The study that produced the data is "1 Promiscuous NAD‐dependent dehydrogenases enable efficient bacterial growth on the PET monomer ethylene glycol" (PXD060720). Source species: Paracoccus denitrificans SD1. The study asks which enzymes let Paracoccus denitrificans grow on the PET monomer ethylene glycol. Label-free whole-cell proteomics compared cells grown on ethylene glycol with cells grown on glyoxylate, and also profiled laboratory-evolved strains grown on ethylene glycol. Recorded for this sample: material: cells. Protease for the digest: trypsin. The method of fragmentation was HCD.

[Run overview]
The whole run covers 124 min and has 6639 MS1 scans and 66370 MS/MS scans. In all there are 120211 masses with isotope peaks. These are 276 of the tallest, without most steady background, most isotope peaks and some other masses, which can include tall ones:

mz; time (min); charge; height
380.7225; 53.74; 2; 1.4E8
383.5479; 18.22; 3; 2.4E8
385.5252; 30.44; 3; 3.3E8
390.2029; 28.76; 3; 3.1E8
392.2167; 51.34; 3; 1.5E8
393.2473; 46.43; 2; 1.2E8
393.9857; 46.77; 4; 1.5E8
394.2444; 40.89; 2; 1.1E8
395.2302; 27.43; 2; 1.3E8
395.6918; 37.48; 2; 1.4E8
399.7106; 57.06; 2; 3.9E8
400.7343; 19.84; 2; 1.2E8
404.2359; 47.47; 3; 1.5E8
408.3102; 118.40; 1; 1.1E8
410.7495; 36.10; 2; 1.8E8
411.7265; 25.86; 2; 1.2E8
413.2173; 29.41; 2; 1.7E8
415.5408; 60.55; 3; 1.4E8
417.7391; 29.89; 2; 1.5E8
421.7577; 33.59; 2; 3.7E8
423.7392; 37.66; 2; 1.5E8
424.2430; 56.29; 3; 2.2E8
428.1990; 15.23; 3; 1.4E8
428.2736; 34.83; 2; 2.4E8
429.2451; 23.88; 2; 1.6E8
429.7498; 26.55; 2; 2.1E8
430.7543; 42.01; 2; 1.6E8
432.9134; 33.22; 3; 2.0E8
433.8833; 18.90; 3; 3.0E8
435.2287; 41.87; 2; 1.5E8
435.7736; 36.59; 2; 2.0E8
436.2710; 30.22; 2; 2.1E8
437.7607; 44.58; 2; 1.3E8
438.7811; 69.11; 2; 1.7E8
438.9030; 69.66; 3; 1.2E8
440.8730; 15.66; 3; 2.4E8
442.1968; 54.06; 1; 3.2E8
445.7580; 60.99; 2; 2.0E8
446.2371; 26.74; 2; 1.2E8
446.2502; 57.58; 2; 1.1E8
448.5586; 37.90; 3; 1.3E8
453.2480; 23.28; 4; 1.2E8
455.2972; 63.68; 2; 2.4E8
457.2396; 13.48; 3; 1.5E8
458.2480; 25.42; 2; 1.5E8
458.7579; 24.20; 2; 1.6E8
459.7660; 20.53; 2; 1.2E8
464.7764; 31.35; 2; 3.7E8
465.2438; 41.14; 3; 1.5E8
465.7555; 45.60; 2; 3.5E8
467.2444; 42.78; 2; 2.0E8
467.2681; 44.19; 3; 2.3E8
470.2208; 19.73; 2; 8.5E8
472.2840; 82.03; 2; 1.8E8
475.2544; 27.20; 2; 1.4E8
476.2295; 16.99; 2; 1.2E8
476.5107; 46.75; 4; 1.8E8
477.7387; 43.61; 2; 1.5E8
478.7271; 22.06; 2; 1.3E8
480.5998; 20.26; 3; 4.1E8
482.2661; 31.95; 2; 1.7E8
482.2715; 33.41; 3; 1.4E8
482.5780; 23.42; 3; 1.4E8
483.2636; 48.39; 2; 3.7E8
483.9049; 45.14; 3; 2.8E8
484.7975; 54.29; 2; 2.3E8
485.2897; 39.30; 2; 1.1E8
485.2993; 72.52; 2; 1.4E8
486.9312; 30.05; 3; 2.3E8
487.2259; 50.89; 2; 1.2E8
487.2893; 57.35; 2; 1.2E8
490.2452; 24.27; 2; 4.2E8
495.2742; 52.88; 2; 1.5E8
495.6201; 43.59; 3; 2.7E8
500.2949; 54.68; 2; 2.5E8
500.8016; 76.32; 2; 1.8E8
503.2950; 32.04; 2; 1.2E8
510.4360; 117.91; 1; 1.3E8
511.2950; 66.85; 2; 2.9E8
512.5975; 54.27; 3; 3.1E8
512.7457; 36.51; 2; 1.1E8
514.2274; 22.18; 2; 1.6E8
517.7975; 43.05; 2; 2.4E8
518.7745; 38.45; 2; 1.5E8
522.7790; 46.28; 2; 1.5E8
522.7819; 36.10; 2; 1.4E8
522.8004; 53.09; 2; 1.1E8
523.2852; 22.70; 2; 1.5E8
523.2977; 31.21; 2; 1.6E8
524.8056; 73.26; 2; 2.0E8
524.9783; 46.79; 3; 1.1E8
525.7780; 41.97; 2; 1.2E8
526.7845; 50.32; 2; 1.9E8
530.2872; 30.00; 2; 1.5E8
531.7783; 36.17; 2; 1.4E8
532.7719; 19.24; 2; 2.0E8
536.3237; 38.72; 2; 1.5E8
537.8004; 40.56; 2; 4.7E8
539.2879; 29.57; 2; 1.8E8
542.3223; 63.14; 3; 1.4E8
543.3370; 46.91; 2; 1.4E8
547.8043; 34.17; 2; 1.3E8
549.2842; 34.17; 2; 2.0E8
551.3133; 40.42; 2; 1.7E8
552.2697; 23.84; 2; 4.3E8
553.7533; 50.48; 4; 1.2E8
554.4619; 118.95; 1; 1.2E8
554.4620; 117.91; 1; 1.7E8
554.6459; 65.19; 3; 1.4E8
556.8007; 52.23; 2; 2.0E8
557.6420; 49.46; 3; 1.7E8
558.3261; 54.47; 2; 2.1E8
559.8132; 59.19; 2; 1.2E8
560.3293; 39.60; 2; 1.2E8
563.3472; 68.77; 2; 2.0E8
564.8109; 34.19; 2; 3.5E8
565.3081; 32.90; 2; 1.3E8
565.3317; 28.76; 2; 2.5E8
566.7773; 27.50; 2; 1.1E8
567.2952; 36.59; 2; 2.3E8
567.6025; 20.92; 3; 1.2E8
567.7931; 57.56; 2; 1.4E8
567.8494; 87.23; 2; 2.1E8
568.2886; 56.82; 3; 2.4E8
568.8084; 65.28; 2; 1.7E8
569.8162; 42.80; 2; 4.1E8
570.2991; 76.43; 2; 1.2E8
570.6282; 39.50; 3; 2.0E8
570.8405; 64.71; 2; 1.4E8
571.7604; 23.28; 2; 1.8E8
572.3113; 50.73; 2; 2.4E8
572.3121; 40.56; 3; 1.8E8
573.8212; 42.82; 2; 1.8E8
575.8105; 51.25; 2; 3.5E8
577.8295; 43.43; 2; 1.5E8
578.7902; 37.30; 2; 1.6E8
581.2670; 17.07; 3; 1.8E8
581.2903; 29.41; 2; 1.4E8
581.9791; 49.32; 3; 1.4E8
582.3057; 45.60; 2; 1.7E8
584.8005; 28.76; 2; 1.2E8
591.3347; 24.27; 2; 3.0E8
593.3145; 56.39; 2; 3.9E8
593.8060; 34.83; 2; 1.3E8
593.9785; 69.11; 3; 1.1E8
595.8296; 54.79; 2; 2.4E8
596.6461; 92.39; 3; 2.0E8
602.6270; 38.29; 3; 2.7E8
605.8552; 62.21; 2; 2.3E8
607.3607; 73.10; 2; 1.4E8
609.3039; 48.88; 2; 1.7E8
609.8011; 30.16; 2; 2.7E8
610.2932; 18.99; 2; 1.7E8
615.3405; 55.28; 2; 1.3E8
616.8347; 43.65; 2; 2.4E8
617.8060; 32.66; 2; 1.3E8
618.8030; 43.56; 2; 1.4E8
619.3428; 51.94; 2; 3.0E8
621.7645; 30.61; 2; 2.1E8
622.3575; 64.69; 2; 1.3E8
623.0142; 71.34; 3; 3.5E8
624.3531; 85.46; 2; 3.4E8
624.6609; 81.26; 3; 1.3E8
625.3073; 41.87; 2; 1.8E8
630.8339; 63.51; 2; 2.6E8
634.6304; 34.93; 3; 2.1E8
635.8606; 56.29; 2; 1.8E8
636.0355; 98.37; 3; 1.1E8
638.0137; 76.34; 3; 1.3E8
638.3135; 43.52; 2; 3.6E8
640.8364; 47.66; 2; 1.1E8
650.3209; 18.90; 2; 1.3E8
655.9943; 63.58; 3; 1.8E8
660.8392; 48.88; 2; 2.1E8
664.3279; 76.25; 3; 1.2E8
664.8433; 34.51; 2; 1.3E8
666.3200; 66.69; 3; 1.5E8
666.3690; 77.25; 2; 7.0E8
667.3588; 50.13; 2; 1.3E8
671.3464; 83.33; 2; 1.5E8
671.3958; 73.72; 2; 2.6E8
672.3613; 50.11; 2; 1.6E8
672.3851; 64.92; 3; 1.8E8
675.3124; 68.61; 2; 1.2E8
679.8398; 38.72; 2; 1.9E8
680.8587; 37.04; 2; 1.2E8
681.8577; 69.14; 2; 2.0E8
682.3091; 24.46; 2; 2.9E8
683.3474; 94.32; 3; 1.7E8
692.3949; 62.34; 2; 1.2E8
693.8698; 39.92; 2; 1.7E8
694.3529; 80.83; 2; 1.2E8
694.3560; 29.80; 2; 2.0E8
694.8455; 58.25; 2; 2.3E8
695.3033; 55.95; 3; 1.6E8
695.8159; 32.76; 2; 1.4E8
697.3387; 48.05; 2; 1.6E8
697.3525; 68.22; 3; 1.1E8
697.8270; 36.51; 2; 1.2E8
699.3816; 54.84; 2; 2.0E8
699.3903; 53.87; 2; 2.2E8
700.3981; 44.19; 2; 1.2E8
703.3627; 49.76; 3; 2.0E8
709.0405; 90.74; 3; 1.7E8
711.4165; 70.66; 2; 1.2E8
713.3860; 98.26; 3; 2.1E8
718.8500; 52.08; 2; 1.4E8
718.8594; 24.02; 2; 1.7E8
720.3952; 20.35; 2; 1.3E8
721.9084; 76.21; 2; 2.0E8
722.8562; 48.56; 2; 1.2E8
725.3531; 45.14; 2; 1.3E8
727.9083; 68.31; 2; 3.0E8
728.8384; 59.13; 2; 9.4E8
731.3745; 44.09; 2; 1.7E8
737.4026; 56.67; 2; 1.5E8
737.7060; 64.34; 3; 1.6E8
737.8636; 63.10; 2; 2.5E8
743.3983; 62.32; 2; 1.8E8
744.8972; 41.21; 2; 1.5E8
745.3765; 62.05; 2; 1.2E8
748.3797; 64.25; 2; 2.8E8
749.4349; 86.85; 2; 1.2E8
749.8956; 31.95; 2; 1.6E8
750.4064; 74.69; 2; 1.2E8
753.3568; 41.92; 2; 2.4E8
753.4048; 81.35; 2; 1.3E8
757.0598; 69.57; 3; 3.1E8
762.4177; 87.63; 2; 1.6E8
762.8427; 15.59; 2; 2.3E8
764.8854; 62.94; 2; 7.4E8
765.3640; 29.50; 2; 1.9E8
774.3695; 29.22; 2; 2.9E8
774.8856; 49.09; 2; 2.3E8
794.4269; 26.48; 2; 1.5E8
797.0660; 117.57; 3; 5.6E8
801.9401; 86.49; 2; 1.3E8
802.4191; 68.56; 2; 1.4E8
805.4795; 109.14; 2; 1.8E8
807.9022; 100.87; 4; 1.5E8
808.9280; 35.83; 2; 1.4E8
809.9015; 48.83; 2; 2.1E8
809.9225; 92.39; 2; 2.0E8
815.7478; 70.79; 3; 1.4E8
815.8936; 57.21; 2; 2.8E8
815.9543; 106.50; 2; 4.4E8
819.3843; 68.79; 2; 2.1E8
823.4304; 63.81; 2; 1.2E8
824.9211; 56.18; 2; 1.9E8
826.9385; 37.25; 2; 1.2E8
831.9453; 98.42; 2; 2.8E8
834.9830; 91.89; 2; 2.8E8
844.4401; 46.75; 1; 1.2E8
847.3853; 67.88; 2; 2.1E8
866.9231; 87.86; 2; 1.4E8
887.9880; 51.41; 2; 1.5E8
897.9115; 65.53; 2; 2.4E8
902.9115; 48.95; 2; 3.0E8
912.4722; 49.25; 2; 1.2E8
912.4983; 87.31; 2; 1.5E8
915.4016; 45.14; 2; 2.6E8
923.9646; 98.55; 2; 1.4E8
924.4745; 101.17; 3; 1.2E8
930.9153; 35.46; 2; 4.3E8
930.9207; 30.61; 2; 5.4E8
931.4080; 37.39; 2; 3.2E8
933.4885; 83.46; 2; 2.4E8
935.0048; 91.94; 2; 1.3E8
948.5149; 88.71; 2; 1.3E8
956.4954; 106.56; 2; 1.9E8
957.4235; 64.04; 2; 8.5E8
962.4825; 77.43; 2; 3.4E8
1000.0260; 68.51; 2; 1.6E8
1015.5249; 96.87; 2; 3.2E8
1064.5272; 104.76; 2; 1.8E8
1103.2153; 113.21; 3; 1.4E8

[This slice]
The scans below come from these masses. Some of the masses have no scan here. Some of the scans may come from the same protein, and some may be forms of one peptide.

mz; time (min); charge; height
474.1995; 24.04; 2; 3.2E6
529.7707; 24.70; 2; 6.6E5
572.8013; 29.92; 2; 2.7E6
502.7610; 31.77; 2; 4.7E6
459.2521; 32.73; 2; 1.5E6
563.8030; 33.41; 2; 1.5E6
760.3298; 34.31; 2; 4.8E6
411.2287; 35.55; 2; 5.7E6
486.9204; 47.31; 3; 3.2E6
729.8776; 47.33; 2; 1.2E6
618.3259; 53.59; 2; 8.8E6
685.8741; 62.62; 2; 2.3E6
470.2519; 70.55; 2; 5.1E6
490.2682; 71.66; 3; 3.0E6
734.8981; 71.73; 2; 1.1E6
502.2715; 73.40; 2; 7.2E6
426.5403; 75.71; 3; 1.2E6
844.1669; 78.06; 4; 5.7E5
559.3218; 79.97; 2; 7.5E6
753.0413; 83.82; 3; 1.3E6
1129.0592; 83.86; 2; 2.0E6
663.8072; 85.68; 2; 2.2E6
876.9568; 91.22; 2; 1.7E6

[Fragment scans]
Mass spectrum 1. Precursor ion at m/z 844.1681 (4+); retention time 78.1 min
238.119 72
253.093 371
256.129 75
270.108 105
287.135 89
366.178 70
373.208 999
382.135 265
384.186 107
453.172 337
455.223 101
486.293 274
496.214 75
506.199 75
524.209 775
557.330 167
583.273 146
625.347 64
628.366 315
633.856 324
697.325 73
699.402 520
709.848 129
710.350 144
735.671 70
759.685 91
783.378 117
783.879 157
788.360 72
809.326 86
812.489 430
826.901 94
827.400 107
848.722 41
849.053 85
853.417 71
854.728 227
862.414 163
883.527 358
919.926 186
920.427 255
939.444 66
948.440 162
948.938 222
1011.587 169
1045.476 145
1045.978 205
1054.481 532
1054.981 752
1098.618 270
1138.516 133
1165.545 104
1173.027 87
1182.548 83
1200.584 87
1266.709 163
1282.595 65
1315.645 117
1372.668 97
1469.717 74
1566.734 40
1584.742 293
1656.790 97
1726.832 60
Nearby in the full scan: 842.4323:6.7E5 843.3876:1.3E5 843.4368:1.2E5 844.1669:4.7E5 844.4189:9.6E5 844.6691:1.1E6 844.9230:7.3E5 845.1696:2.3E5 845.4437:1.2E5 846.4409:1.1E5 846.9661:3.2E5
Best candidate: DHEAAPGMVTRPGVFSADGPDPASQALAAALPEK, probability 0.99
Interpreted peaks: y3 373.208; b5 524.209; b21++ iso1 1054.981; b21++ 1054.481; y7 699.402; y8 812.489; b2 253.093; y9 883.527; b4 453.172; y13++ 633.856; y6 628.366; y4 486.293; y11 1098.618; b3 382.135; b18++ iso1 920.427; b26+++ 854.728; b19++ iso1 948.938; b21-NH3++ 1045.978; b18++ 919.926; y10 1011.587; y5 557.330; y13 1266.709; b17++ 862.414; b19++ 948.440; b15++ iso1 783.879; b11++ 583.273; b21-H2O++ 1045.476; b14++ iso1 710.350; b23++ 1138.516; b14++ 709.848; b15++ 783.378; b16++ iso1 827.400; int PASQ 384.186; int DGP 270.108; b11 1165.545; int PASQA 455.223; b16++ 826.901; int ASQ 287.135; b24-H2O++ 1173.027; b8 809.326; b5-H2O 506.199; int PAS 256.129; b10-H2O++ 496.214; int PAS-H2O 238.119; b24+++ 788.360; b17-H2O++ 853.417; b22+++ 735.671; b19-H2O++ 939.444; y13-NH3++ 625.347

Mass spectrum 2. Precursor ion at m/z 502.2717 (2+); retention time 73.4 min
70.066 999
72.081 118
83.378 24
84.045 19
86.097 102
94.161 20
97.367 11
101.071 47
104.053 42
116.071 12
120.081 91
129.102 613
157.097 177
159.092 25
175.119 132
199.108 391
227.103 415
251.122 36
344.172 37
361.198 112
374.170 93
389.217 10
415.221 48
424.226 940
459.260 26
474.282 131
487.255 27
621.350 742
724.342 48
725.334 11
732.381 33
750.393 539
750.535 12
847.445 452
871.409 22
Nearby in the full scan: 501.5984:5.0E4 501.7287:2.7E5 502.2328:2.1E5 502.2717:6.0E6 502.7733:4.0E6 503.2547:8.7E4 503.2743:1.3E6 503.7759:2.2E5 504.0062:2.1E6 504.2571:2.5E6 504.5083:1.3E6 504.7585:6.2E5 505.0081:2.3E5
Best candidate: GVPEFLWR, probability 0.99
Interpreted peaks: imm. P 70.066; y6++ 424.226; y4 621.350; a2 129.102; y5 750.393; y6 847.445; int PE 227.103; int PE-CO 199.108; b2 157.097; y1 175.119; y3 474.282; imm. V 72.081; y2 361.198; imm. L/I 86.097; int PEF 374.170; imm. F 120.081; y6-H2O++ 415.221; y2-NH3 344.172; y5-H2O 732.381; int PEFL 487.255; imm. W 159.092; imm. E-H2O 84.045

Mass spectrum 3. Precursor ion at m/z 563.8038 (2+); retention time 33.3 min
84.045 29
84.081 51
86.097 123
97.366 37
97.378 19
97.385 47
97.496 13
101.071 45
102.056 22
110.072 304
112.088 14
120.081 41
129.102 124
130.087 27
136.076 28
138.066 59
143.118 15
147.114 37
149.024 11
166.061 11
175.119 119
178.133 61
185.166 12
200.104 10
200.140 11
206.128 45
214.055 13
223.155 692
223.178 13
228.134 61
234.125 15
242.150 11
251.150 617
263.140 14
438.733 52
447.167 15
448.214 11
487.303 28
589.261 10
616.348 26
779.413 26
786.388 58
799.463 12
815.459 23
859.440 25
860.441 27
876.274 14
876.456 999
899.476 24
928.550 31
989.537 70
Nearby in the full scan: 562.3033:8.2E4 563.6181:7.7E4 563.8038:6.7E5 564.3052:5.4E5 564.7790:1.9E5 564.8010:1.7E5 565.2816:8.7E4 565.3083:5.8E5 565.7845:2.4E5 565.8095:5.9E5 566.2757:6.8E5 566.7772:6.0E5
Best candidate: HLPYEQALR, probability 0.99
Interpreted peaks: y7 876.456; a2 223.155; b2 251.150; imm. H 110.072; imm. L/I 86.097; y1 175.119; y8 989.537; y7++ 438.733; imm. Q 101.071; imm. E-H2O 84.045; y4 487.303; imm. Y 136.076; y7-NH3 iso1 860.441; y6 779.413; y5 616.348; y7-NH3 859.440; imm. E 102.056; imm. R-NH3 112.088; int PYEQA 589.261; int QA 200.104

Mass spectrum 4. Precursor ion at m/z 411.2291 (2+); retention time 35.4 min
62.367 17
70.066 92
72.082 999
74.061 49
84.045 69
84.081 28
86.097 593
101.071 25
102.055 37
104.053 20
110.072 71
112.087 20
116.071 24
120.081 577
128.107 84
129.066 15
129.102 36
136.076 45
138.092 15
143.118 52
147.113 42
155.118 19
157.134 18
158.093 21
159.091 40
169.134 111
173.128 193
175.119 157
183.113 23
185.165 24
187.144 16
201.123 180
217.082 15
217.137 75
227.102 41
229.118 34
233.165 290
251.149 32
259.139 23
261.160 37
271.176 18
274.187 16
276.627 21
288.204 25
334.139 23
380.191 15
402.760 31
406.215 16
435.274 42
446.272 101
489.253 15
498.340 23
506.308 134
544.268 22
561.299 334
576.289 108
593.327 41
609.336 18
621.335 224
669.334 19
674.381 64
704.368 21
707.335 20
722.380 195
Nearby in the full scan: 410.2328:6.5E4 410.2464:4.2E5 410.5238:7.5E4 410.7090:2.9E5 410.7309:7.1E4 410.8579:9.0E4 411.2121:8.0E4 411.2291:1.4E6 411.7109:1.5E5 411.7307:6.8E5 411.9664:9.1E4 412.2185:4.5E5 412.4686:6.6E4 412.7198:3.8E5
Best candidate: VTDAFLR, probability 0.99
Interpreted peaks: imm. V 72.082; imm. L/I 86.097; imm. F 120.081; int FL-CO 233.165; y5 621.335; y6 722.380; a2 173.128; b2 201.123; y1 175.119; y4 506.308; imm. T 74.061; y3 435.274; int FL 261.160; y2 288.204; int DAF 334.139; b2-H2O 183.113; y1-NH3 158.093; y6-H2O 704.368; imm. R-NH3 112.087; y2-NH3 271.176; int TD 217.082

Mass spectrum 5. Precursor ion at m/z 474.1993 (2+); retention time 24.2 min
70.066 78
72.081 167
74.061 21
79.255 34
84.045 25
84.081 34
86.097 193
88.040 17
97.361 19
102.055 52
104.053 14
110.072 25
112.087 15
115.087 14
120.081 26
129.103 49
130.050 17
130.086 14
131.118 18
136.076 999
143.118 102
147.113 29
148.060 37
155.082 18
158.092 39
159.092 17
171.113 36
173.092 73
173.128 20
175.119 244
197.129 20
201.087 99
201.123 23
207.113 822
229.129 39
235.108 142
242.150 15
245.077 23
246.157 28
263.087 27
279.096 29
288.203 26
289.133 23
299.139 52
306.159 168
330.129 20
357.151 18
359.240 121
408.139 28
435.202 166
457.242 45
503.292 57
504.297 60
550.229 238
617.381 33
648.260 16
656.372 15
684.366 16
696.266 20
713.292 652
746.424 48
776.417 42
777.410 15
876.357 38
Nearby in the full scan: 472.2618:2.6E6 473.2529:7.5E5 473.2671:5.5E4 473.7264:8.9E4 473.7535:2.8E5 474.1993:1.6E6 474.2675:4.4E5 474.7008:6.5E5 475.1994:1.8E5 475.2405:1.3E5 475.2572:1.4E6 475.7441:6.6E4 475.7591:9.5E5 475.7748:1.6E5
Best candidate: AYYDEMR, probability 0.99
Interpreted peaks: imm. Y 136.076; a2 207.113; y5 713.292; y1 175.119; y4 550.229; y2 306.159; y3 435.202; b2 235.108; imm. E 102.055; y1-NH3 158.092; y6 876.357; int YD 279.096; int YDE 408.139; imm. E-H2O 84.045; y2-NH3 289.133; int DE 245.077; y5-NH3 696.266; y5++ 357.151; imm. D 88.040; imm. R-NH3 112.087; imm. M 104.053

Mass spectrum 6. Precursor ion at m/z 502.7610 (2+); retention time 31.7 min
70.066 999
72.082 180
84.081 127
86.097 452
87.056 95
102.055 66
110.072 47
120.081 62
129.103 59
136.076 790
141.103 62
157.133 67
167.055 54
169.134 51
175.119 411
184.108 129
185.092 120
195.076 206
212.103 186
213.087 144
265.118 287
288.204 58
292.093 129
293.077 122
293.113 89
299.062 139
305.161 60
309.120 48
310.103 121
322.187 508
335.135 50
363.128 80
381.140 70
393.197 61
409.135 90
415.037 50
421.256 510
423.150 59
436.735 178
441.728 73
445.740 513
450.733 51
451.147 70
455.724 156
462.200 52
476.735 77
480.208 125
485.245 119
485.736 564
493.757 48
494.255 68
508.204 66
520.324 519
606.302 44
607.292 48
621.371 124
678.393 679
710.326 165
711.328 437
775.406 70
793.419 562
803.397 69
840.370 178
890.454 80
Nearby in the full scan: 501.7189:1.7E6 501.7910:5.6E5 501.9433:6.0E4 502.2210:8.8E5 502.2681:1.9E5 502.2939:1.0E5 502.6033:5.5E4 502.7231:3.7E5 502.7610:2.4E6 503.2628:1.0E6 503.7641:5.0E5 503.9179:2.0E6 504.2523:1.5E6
Best candidate: NPDGTVVFR, probability 0.99
Interpreted peaks: imm. P 70.066; y6 678.393; y7 793.419; y4 520.324; y8++ 445.740; y3 421.256; y2 322.187; y1 175.119; b2-NH3 195.076; b2 212.103; imm. V 72.082; y8-H2O++ 436.735; int PD 213.087; a2 184.108; y5 621.371; b3-NH3 310.103; int PD-CO 185.092; a1 87.056; y7-H2O 775.406; imm. F 120.081; y2-NH3 305.161; b3-H2O 309.120; p-H2O++ 493.757

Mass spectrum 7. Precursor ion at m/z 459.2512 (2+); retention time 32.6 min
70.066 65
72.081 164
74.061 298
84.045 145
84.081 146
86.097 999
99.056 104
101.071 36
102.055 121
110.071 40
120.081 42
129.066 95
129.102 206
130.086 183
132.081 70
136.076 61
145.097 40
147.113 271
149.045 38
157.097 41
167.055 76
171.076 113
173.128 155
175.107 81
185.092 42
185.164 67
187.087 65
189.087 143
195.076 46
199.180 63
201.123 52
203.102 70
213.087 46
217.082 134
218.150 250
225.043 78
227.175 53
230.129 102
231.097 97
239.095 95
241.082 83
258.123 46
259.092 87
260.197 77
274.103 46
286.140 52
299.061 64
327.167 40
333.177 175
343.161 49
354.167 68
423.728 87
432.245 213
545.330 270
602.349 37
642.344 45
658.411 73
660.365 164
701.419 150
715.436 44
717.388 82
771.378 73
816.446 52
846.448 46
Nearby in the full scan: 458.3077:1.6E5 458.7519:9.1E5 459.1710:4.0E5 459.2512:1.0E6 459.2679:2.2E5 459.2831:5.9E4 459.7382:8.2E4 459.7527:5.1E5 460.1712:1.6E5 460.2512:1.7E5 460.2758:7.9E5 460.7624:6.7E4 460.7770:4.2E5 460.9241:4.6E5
Best candidate: TDGVDAVLK, probability 0.99
Interpreted peaks: imm. L/I 86.097; a1 74.061; y1 147.113; y5 545.330; y1-H2O 129.102; y1-NH3 130.086; imm. V 72.081; y7 701.419; imm. K-NH3 84.081; a2 189.087; b2 217.082; y2 260.197; int VDA 286.140; y8 816.446; int GVDA 343.161; b3 274.103; int GV 157.097

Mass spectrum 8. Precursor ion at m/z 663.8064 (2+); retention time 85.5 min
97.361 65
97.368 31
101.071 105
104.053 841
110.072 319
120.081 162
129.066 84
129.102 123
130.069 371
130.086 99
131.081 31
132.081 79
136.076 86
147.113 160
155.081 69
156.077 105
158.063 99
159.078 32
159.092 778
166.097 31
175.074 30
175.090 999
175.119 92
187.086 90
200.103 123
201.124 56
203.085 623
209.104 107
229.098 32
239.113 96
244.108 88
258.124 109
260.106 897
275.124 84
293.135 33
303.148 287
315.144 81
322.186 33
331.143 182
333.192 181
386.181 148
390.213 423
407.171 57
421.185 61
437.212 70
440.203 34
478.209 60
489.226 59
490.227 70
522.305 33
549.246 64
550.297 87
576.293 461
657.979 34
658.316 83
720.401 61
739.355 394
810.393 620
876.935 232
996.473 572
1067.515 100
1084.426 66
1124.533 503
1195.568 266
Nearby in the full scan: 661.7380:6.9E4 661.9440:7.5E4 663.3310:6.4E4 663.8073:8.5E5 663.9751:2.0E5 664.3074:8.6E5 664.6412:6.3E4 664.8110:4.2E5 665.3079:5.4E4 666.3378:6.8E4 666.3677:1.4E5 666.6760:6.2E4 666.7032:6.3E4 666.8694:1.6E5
Best candidate: MAGAWAYWGWK, probability 0.99
Interpreted peaks: a2 175.090; b3 260.106; imm. M 104.053; imm. W 159.092; b2 203.085; y6 810.393; y7 996.473; y9 1124.533; y4 576.293; y3 390.213; y5 739.355; a4 303.148; y10 1195.568; b4 331.143; y2 333.192; y1 147.113; int AGAW 386.181; y1-H2O 129.102; int AGA 200.103; int AW 258.124; int AG-CO 101.071; y8 1067.515; y1-NH3 130.086; int WG 244.108; imm. Y 136.076; int AG 129.066; int GAW 315.144; y7-NH3++ 490.227; int WAY 421.185; int AYWG 478.209; int YWG 407.171

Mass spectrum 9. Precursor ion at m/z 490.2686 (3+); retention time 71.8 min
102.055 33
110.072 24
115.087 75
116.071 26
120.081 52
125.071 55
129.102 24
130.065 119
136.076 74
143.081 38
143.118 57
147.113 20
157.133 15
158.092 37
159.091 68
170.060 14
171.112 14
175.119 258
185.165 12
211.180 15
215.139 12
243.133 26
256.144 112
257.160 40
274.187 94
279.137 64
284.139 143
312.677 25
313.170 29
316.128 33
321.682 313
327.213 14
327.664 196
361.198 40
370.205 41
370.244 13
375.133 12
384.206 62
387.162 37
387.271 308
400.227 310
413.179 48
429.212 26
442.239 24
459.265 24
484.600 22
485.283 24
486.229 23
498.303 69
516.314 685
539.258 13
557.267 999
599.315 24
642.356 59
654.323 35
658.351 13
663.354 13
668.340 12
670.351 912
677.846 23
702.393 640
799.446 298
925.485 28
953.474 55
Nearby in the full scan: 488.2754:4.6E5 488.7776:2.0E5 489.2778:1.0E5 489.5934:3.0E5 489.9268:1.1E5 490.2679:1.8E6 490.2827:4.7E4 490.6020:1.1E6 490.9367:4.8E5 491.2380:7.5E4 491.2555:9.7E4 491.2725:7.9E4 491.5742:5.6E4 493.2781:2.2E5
Best candidate: AVRDDLPWELVR, probability 0.99
Interpreted peaks: b5 557.267; b6 670.351; y4 516.314; y5 702.393; y6++ 400.227; y3 387.271; y6 799.446; y1 175.119; int PW 284.139; int PW-CO 256.144; y2 274.187; y4-H2O 498.303; imm. W 159.091; b5++ 279.137; b7++ 384.206; a6 642.356; a2 143.118; b8 953.474; int PWE 413.179; y2-NH3 257.160; y1-NH3 158.092; int RDD 387.162; int WE 316.128; imm. E 102.055; a8 925.485; int EL 243.133; int WEL 429.212; b4 442.239; int VRDD 486.229; b3 327.213; b2 171.112; b5-H2O 539.258; y3-NH3 370.244; int EL-CO 215.139

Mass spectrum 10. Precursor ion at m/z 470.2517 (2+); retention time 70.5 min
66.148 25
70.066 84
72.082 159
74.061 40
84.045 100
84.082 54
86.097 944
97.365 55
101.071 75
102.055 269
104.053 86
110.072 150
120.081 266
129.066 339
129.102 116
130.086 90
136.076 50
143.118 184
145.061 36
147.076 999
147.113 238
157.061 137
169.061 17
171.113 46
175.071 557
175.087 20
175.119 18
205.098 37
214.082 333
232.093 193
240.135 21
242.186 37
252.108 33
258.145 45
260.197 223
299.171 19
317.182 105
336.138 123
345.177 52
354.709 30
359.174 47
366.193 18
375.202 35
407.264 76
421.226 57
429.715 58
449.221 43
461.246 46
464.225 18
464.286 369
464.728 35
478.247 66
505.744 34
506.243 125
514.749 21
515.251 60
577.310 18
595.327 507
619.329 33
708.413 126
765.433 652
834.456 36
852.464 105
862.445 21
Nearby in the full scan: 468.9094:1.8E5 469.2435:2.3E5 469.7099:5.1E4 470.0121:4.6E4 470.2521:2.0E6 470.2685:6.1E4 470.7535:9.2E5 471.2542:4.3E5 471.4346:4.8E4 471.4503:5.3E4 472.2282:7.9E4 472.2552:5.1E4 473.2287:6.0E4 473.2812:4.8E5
Best candidate: SSGLMGFLK, probability 0.99
Interpreted peaks: a2 147.076; imm. L/I 86.097; y7 765.433; b2 175.071; y5 595.327; y4 464.286; b3-H2O 214.082; imm. F 120.081; y1 147.113; y2 260.197; b3 232.093; int GL-CO 143.118; b2-H2O 157.061; y6 708.413; int MGF 336.138; y1-H2O 129.102; a4 317.182; y8 852.464; y1-NH3 130.086; imm. M 104.053; y3 407.264; imm. K-NH3 84.082; b4 345.177; int GLMG 359.174; int GL 171.113; p-H2O++ 461.246; int SGL 258.145; int LMGF 449.221; int GF 205.098; y2-H2O 242.186; int SG 145.061; y8-H2O 834.456; y6++ 354.709; int SGL-H2O 240.135

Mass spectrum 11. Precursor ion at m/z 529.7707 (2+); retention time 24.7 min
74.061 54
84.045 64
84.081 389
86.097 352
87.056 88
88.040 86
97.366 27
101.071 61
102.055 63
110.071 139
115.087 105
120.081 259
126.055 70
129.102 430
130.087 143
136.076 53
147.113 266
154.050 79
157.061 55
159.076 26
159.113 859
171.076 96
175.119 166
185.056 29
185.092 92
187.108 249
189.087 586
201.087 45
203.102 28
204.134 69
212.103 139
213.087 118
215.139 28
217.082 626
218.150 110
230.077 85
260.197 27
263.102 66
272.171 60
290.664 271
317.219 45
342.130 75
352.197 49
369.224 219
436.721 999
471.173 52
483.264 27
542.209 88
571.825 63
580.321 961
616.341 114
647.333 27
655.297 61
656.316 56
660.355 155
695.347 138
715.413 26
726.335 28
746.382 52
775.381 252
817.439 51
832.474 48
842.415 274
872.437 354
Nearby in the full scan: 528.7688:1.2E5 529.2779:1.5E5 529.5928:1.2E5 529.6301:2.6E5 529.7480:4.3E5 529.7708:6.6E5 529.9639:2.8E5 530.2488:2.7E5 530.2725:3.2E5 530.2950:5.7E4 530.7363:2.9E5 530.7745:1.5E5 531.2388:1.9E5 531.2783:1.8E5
Best candidate: SVPDEEALAK, probability 0.99
Interpreted peaks: y8++ 436.721; a2 159.113; y1-H2O 129.102; imm. K-NH3 84.081; y8 872.437; imm. L/I 86.097; y1 147.113; y7 775.381; b2 187.108; y6 660.355; y1-NH3 130.087; y2 218.150; int PDEEA 542.209; imm. D 88.040; int PDE 342.130; imm. E-H2O 84.045; imm. E 102.055; int PDEEAL 655.297; int PDEE 471.173
Probably co-isolated: SEFDPNPPR (2+), giving y1 175.119; b2 217.082; y2 272.171; y3 369.224; y4 483.264; y5 580.321; y6 695.347; y7 842.415

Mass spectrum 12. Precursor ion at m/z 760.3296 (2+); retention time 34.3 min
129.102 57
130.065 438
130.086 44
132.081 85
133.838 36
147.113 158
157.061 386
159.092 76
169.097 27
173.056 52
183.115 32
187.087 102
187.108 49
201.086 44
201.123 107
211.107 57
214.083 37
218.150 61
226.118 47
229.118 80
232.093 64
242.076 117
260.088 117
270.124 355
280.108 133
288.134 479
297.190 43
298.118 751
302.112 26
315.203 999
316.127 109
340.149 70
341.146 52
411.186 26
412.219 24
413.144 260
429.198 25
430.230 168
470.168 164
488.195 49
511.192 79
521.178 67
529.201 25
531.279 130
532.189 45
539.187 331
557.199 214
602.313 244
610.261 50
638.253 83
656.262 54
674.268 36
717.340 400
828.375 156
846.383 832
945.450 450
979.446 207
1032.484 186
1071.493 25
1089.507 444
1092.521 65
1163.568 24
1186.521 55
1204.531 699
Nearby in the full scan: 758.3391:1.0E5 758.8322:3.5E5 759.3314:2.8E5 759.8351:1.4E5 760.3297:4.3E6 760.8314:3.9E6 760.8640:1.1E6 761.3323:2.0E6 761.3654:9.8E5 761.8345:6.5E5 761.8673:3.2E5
Best candidate: EWDGSVEDATDPAK, probability 0.99
Interpreted peaks: y3 315.203; y8 846.383; b2-H2O 298.118; y12 1204.531; a2 288.134; y9 945.450; y11 1089.507; y7 717.340; b3-H2O 413.144; y6 602.313; b5-H2O 557.199; y10 1032.484; y4 430.230; b4-H2O 470.168; y1 147.113; y8-H2O 828.375; y5 531.279; int DGS-H2O 242.076; int DGS 260.088; b2 316.127; y2-NH3 201.123; int VE 229.118; imm. W 159.092; y2 218.150; int VE-H2O 211.107; y1-H2O 129.102; y12-H2O 1186.521; b6-H2O 656.262; int DG 173.056; int SV 187.108; y1-NH3 130.086; y3-H2O 297.190; int PA 169.097; int WD 302.112; y11-H2O 1071.493; y4-H2O 412.219

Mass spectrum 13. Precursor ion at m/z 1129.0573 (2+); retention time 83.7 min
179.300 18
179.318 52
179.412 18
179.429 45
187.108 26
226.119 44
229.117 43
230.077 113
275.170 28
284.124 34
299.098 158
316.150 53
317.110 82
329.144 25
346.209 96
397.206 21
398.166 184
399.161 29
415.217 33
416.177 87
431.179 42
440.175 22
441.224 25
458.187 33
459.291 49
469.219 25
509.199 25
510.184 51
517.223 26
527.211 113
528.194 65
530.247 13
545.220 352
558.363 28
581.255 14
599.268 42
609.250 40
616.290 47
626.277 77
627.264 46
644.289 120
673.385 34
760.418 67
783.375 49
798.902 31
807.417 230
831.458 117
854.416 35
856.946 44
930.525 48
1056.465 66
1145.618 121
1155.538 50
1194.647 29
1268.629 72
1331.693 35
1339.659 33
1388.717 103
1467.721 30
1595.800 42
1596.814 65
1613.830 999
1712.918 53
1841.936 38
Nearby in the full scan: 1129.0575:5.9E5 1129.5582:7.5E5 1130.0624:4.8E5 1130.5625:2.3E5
Best candidate: NDSVEVPQGWSQVASDVIAQK, probability 0.99
Interpreted peaks: y15 1613.830; b5 545.220; y15++ 807.417; b4-H2O 398.166; b3-H2O 299.098; y11 1145.618; b6 644.289; y8 831.458; b5-H2O 527.211; b2 230.077; y13 1388.717; y3 346.209; b4 416.177; b3 317.110; b6-H2O 626.277; y7 760.418; y15-NH3 1596.814; b5-NH3 528.194; int SVE 316.150; y4 459.291; y9 930.525; a6 616.290; b6-NH3 627.264; y16++ 856.946; int PQ 226.119; int VE 229.117; int DSVE 431.179; y17 1841.936; y12 1331.693; y6 673.385; int SVEV 415.217; y15-NH3++ 798.902; y2 275.170; y5 558.363; a5 517.223; int SV 187.108; int PQGW 469.219

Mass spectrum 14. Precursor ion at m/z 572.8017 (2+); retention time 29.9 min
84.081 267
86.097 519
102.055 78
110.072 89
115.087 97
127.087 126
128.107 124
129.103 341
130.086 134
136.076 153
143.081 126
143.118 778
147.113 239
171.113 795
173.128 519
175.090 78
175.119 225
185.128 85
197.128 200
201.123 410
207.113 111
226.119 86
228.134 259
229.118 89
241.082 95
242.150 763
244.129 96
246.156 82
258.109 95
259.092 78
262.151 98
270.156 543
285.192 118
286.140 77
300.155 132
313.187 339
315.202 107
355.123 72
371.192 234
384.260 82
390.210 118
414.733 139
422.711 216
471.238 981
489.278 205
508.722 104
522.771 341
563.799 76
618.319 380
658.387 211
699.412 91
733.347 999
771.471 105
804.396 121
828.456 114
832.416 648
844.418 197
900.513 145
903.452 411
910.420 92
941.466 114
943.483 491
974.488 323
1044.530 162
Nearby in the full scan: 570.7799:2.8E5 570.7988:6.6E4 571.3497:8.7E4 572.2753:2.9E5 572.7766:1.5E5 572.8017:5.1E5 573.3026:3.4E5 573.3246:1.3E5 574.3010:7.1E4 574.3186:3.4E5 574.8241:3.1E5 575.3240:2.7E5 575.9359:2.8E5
Best candidate: GLAAVDEVQSR, probability 0.99
Interpreted peaks: y6 733.347; b2 171.113; a2 143.118; b3 242.150; y7 832.416; imm. L/I 86.097; y8 903.452; int EV-CO 201.123; y5 618.319; b4 313.187; y9 974.488; int VQ 228.134; y1 175.119; y4 489.278; int AA 143.081; y3 390.210; a4 285.192; y2 262.151; int AA-CO 115.087; int EV 229.118; int LA 185.128; imm. E 102.055; int AVD 286.140; p-H2O++ 563.799

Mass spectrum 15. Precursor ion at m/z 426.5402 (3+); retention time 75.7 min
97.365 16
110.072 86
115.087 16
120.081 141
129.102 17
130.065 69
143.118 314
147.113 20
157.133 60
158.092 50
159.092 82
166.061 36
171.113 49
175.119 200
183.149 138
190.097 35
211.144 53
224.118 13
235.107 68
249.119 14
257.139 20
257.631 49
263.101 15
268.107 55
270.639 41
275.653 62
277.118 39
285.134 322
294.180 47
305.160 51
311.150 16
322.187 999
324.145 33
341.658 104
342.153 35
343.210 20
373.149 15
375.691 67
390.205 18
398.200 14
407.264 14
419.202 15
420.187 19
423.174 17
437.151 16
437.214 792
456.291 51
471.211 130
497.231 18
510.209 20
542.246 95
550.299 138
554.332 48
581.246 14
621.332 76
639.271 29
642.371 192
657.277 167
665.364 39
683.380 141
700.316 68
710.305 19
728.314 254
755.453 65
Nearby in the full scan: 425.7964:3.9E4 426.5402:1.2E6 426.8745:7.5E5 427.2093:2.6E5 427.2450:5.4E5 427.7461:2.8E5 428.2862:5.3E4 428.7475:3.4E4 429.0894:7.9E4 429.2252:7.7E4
Best candidate: FHWADALDFR, probability 0.99
Interpreted peaks: y2 322.187; y3 437.214; b2 285.134; b6 728.314; y1 175.119; b5 657.277; imm. F 120.081; y4 550.299; b3 471.211; b4 542.246; imm. H 110.072; imm. W 159.092; y5 621.332; int DF-CO 235.107; a6 700.316; y4++ 275.653; y2-NH3 305.160; y1-NH3 158.092; int HW 324.145; b5-H2O 639.271; int HWAD 510.209; a2 257.139; b6-H2O 710.305; y3-NH3 420.187; int DF 263.101; int WAD 373.149; y3-H2O 419.202

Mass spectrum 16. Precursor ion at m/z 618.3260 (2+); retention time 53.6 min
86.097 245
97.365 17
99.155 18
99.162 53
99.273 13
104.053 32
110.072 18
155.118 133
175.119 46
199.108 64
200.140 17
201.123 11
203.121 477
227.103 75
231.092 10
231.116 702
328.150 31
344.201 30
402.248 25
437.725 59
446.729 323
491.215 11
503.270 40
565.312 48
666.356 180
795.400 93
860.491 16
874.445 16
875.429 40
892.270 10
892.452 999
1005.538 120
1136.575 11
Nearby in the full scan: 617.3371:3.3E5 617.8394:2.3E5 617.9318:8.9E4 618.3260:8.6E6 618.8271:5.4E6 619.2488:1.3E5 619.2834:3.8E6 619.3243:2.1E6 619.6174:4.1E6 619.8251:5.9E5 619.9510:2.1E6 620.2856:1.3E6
Best candidate: VMIPETYINR, probability 0.99
Interpreted peaks: y7 892.452; b2 231.116; a2 203.121; y7++ 446.729; imm. L/I 86.097; y5 666.356; y8 1005.538; y6 795.400; int PE 227.103; int PE-CO 199.108; y7-H2O++ 437.725; y4 565.312; y1 175.119; y8++ 503.270; y7-NH3 875.429; imm. M 104.053; int PET 328.150; b3 344.201; y3 402.248; y7-H2O 874.445; int PETY 491.215; y9 1136.575

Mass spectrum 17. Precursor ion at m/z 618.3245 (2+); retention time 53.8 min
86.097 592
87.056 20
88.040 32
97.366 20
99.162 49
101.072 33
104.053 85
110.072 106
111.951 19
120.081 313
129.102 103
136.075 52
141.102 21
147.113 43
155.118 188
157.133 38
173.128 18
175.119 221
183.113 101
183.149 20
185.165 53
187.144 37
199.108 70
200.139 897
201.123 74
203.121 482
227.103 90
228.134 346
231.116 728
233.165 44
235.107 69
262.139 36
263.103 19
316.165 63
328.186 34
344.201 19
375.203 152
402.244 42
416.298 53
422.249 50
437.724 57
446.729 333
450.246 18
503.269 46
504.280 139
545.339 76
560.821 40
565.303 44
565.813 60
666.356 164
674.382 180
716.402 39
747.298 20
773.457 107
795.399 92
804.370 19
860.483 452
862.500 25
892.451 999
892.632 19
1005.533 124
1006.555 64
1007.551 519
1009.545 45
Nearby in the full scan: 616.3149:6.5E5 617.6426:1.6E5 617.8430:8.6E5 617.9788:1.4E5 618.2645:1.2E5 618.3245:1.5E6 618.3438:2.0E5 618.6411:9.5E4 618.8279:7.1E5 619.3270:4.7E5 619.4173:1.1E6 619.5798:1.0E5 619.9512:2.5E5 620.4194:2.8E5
Same precursor as scan 16 and at about the same time. Recurring here: that scan's y3, y4, y5, y6, y7, y7++, y8 and y8++.
Best candidate: VMIPETYINR, probability 0.99
Interpreted peaks: y7 892.451; int IN-CO 200.139; b2 231.116; imm. L/I 86.097; a2 203.121; int IN 228.134; y7++ 446.729; y1 175.119; y5 666.356; y8 1005.533; y6 795.399; int PE 227.103; imm. M 104.053; int PE-CO 199.108; y7-H2O++ 437.724; imm. Y 136.075; y8++ 503.269; y4 565.303; y3 402.244; imm. N 87.056; b3 344.201

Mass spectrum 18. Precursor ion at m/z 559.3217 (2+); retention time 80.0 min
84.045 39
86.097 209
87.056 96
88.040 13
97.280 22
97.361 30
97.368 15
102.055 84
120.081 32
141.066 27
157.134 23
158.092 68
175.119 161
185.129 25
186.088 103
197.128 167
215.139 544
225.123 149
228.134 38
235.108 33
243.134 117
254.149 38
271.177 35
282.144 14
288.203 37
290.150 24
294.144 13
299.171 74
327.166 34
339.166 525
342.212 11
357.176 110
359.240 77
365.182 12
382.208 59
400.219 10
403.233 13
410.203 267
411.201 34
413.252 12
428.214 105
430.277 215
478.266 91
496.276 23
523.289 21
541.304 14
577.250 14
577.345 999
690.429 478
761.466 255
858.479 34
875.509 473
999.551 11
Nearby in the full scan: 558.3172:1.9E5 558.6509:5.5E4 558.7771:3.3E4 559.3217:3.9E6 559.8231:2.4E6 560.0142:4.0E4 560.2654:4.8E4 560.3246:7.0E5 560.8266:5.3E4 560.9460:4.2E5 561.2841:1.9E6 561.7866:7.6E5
Best candidate: ELNAIFAAIR, probability 0.99
Interpreted peaks: y5 577.345; a2 215.139; b3-H2O 339.166; y6 690.429; y8 875.509; b4-H2O 410.203; y7 761.466; y4 430.277; imm. L/I 86.097; y1 175.119; b2-H2O 225.123; b2 243.134; b3 357.176; b4 428.214; int NA 186.088; imm. N 87.056; a1 102.055; y3 359.240; int LNA 299.171; y1-NH3 158.092; imm. E-H2O 84.045; int LN 228.134; y2 288.203; y2-NH3 271.177; y8-NH3 858.479; imm. F 120.081; int AI 185.129; int FAA 290.150; int AI-CO 157.134; b5-H2O 523.289; int AIFA 403.233; y4-NH3 413.252; y3-NH3 342.212; a4 400.219

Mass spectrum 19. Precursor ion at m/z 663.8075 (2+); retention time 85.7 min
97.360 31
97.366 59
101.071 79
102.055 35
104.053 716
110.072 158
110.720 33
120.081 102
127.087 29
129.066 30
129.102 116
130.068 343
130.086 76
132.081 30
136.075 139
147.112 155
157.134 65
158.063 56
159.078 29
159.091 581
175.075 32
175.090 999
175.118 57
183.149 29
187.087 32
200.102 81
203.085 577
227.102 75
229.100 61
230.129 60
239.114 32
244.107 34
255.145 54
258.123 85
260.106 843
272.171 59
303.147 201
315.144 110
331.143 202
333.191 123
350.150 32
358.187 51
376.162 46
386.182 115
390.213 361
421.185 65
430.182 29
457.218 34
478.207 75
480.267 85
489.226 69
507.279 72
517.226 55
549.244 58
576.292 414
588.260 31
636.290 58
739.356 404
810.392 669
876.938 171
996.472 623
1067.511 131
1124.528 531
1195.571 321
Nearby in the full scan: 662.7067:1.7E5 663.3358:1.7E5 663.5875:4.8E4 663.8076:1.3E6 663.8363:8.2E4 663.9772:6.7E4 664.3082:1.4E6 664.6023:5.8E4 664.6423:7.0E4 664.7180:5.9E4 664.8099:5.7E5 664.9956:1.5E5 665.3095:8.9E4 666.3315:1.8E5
Same precursor as scan 8 and at about the same time. Recurring here: scan 8's y3, y4, y5, y6, y7, y8, y9 and y10.
Best candidate: MAGAWAYWGWK, probability 0.99
Interpreted peaks: a2 175.090; b3 260.106; imm. M 104.053; y6 810.392; y7 996.472; imm. W 159.091; b2 203.085; y9 1124.528; y4 576.292; y5 739.356; y3 390.213; y10 1195.571; b4 331.143; a4 303.147; y1 147.112; imm. Y 136.075; y8 1067.511; y2 333.191; y1-H2O 129.102; int AGAW 386.182; int GAW 315.144; int AW 258.123; int AGA 200.102; int AG-CO 101.071; y1-NH3 130.086; int AYWG 478.207; a5 489.226; int WAY 421.185; int AW-CO 230.129; b5 517.226; int WG 244.107; int YW 350.150; b6 588.260; int AG 129.066

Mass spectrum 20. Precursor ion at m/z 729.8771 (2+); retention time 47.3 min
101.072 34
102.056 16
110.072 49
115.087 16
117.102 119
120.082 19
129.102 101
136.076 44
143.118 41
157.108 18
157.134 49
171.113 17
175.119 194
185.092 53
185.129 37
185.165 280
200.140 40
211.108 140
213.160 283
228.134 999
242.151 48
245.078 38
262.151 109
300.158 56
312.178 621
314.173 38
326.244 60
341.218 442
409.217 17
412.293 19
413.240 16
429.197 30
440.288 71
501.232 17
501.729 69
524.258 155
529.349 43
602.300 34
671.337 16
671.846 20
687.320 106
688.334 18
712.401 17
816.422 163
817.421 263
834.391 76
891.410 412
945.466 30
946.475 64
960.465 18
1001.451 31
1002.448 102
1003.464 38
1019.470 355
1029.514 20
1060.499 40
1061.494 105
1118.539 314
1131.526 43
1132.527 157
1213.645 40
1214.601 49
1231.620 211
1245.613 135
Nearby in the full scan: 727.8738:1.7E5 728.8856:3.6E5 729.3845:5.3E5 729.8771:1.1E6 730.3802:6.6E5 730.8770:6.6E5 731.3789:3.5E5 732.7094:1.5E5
Best candidate: VQIVQGFYPDHR, probability 0.99
Interpreted peaks: b2 228.134; y2 312.178; b3 341.218; y7 891.410; y8 1019.470; y9 1118.539; int IV 213.160; int IV-CO 185.165; y10 1231.620; y1 175.119; y4 524.258; b2-NH3 211.108; y5 687.320; y8-NH3 1002.448; y6 834.391; b4 440.288; y8-NH3++ 501.729; imm. H 110.072; y10-NH3 1214.601; int QI 242.151; imm. Y 136.076; a2 200.140; imm. Q 101.072; y8-H2O 1001.451; a4 412.293; imm. F 120.082; y1-H2O 157.108; y8-H2O++ 501.232; y11-H2O++ 671.337

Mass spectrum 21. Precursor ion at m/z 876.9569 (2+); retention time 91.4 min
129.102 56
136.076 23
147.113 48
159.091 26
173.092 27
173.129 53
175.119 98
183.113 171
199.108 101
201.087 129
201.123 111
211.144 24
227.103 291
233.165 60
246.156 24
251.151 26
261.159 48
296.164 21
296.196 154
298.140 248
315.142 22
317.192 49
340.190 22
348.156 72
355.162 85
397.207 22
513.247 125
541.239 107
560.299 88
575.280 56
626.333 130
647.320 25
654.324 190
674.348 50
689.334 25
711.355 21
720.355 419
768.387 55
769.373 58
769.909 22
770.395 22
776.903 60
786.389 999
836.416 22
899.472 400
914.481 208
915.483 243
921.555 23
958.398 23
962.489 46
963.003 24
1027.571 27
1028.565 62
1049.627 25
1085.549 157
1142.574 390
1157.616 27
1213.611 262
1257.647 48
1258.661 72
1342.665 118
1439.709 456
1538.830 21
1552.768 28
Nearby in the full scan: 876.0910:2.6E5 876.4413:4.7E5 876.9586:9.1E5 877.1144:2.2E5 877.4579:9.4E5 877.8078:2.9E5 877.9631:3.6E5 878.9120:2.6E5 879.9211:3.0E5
Best candidate: VTLPEAGWLPEGWAAR, probability 0.99
Interpreted peaks: y7 786.389; y13 1439.709; y13++ 720.355; y8 899.472; y10 1142.574; int PE 227.103; y11 1213.611; int PEA 298.140; int PEAGWL 654.324; b2-H2O 183.113; y9 1085.549; b3-H2O 296.196; y12 1342.665; b2 201.123; int PEAGW 541.239; int PE-CO 199.108; y1 175.119; y5 560.299; int PEAG 355.162; y14++ 776.903; y7-H2O 768.387; a2 173.129; y3 317.192; imm. W 159.091; y6 689.334; int LP 211.144; y2 246.156; int LPE 340.190; int LPEG 397.207; y13-H2O++ 711.355
Probably co-isolated: AEFFTELPGIEEEIK (2+), giving y1 147.113; b2 201.087; b3 348.156; y5 647.320; y8 914.481; y9 1027.571

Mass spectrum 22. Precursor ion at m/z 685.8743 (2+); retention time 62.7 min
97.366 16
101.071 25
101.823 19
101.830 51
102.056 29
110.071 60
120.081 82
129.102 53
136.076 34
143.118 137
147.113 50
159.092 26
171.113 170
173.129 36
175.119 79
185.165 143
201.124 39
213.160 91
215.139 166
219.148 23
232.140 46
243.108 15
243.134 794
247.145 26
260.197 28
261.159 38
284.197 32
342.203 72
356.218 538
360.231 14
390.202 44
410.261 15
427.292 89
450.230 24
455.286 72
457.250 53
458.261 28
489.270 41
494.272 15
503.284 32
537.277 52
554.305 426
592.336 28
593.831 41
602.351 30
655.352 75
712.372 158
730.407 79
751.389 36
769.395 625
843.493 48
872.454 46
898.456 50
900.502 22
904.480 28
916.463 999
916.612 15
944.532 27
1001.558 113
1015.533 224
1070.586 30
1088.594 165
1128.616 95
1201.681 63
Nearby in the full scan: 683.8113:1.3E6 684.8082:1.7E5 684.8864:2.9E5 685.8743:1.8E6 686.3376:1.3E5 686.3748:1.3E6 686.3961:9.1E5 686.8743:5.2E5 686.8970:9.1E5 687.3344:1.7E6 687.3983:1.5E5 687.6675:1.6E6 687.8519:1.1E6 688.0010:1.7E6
Best candidate: LELVFGGTPPQGR, probability 0.99
Interpreted peaks: y9 916.463; b2 243.134; y8 769.395; b3 356.218; y5 554.305; y10 1015.533; a2 215.139; y7 712.372; int LV-CO 185.165; y11 1128.616; int LV 213.160; a4 427.292; imm. F 120.081; y1 175.119; y6 655.352; b4 455.286; int ELV 342.203; y4 457.250; y5-NH3 537.277; y9-H2O 898.456; y2 232.140; int ELVF 489.270; y8-H2O 751.389; b5 602.351; imm. E 102.056; int VF 247.145; imm. Q 101.071; int VF-CO 219.148

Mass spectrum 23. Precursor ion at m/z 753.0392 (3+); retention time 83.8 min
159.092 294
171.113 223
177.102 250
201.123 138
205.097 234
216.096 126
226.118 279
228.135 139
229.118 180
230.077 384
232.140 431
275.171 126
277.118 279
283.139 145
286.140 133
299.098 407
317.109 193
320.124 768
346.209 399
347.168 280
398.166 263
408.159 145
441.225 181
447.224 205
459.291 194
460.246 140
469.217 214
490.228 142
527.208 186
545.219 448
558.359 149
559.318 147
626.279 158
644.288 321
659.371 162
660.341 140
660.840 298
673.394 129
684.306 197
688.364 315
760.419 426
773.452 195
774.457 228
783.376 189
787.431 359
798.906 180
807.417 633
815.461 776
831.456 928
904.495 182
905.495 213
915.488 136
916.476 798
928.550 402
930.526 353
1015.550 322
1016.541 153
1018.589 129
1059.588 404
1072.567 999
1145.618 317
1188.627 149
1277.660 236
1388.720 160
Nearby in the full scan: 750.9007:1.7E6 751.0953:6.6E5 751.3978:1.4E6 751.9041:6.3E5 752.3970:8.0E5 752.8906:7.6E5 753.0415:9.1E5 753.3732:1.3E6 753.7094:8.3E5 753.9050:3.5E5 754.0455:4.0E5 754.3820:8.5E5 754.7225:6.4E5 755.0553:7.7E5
The same neutral mass as scan 13, in a different charge state and at about the same time. Shared peaks include scan 13's y5, y6, y7, y8, y9, y11, y13 and y15++.
Best candidate: NDSVEVPQGWSQVASDVIAQK, probability 0.99
Interpreted peaks: y8 831.456; y15++ 807.417; b5 545.219; y7 760.419; b3-H2O 299.098; y3 346.209; b2 230.077; y9 930.526; b6 644.288; y11 1145.618; imm. W 159.092; b4-H2O 398.166; int PQGW 469.217; int PQGWSQ 684.306; y4 459.291; b3 317.109; b5-H2O 527.208; y15-NH3++ 798.906; y13 1388.720; b6-H2O 626.279; y5 558.359; int PQG 283.139; y6 673.394; y2 275.171

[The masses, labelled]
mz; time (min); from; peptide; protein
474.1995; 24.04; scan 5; AYYDEMR; Vitamin B12-dependent ribonucleotide reductase (A1B1U1)
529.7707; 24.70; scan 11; SVPDEEALAK; Vitamin B12-dependent ribonucleotide reductase (A1B1U1)
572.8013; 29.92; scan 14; GLAAVDEVQSR; 16S rRNA m(2)G 1207 methyltransferase (A1B2V8)
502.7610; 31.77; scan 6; NPDGTVVFR; Vitamin B12-dependent ribonucleotide reductase (A1B1U1)
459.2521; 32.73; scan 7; TDGVDAVLK; 16S rRNA m(2)G 1207 methyltransferase (A1B2V8)
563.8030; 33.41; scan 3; HLPYEQALR; 16S rRNA m(2)G 1207 methyltransferase (A1B2V8)
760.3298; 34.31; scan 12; EWDGSVEDATDPAK; Vitamin B12-dependent ribonucleotide reductase (A1B1U1)
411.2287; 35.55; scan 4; VTDAFLR; Vitamin B12-dependent ribonucleotide reductase (A1B1U1)
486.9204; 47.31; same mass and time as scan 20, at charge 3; VQIVQGFYPDHR; 16S rRNA m(2)G 1207 methyltransferase (A1B2V8)
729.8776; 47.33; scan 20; VQIVQGFYPDHR; 16S rRNA m(2)G 1207 methyltransferase (A1B2V8)
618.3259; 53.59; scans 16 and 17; VMIPETYINR; Vitamin B12-dependent ribonucleotide reductase (A1B1U1)
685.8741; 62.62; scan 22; LELVFGGTPPQGR; 16S rRNA m(2)G 1207 methyltransferase (A1B2V8)
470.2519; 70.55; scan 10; SSGLMGFLK; Vitamin B12-dependent ribonucleotide reductase (A1B1U1)
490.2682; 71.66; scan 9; AVRDDLPWELVR; Vitamin B12-dependent ribonucleotide reductase (A1B1U1)
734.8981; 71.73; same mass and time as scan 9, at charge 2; AVRDDLPWELVR; Vitamin B12-dependent ribonucleotide reductase (A1B1U1)
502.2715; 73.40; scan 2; GVPEFLWR; Vitamin B12-dependent ribonucleotide reductase (A1B1U1)
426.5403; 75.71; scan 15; FHWADALDFR; 16S rRNA m(2)G 1207 methyltransferase (A1B2V8)
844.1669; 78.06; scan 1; DHEAAPGMVTRPGVFSADGPDPASQALAAALPEK; 16S rRNA m(2)G 1207 methyltransferase (A1B2V8)
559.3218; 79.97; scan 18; ELNAIFAAIR; Vitamin B12-dependent ribonucleotide reductase (A1B1U1)
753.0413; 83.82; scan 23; NDSVEVPQGWSQVASDVIAQK; Vitamin B12-dependent ribonucleotide reductase (A1B1U1)
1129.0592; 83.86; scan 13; NDSVEVPQGWSQVASDVIAQK; Vitamin B12-dependent ribonucleotide reductase (A1B1U1)
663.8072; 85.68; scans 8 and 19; MAGAWAYWGWK; Vitamin B12-dependent ribonucleotide reductase (A1B1U1)
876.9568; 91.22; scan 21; VTLPEAGWLPEGWAAR; 16S rRNA m(2)G 1207 methyltransferase (A1B2V8)

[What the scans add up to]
- Scans 1, 3, 7, 14, 15, 20, 21 and 22: 8 peptides of 16S rRNA m(2)G 1207 methyltransferase (Pden_1755, A1B2V8). These scans cover residues 6-18, 38-49, 104-112, 116-126, 134-183, 235-244 and 293-301 of its 344 residues.
- Scans 2, 4, 5, 6, 8, 9, 10, 11, 12, 13, 16, 17, 18, 19 and 23: 12 peptides of Vitamin B12-dependent ribonucleotide reductase (Pden_1384, A1B1U1). These scans cover residues 29-58, 76-93, 113-123, 135-141, 251-259, 317-340, 354-363 and 403-421 of its 1205 residues.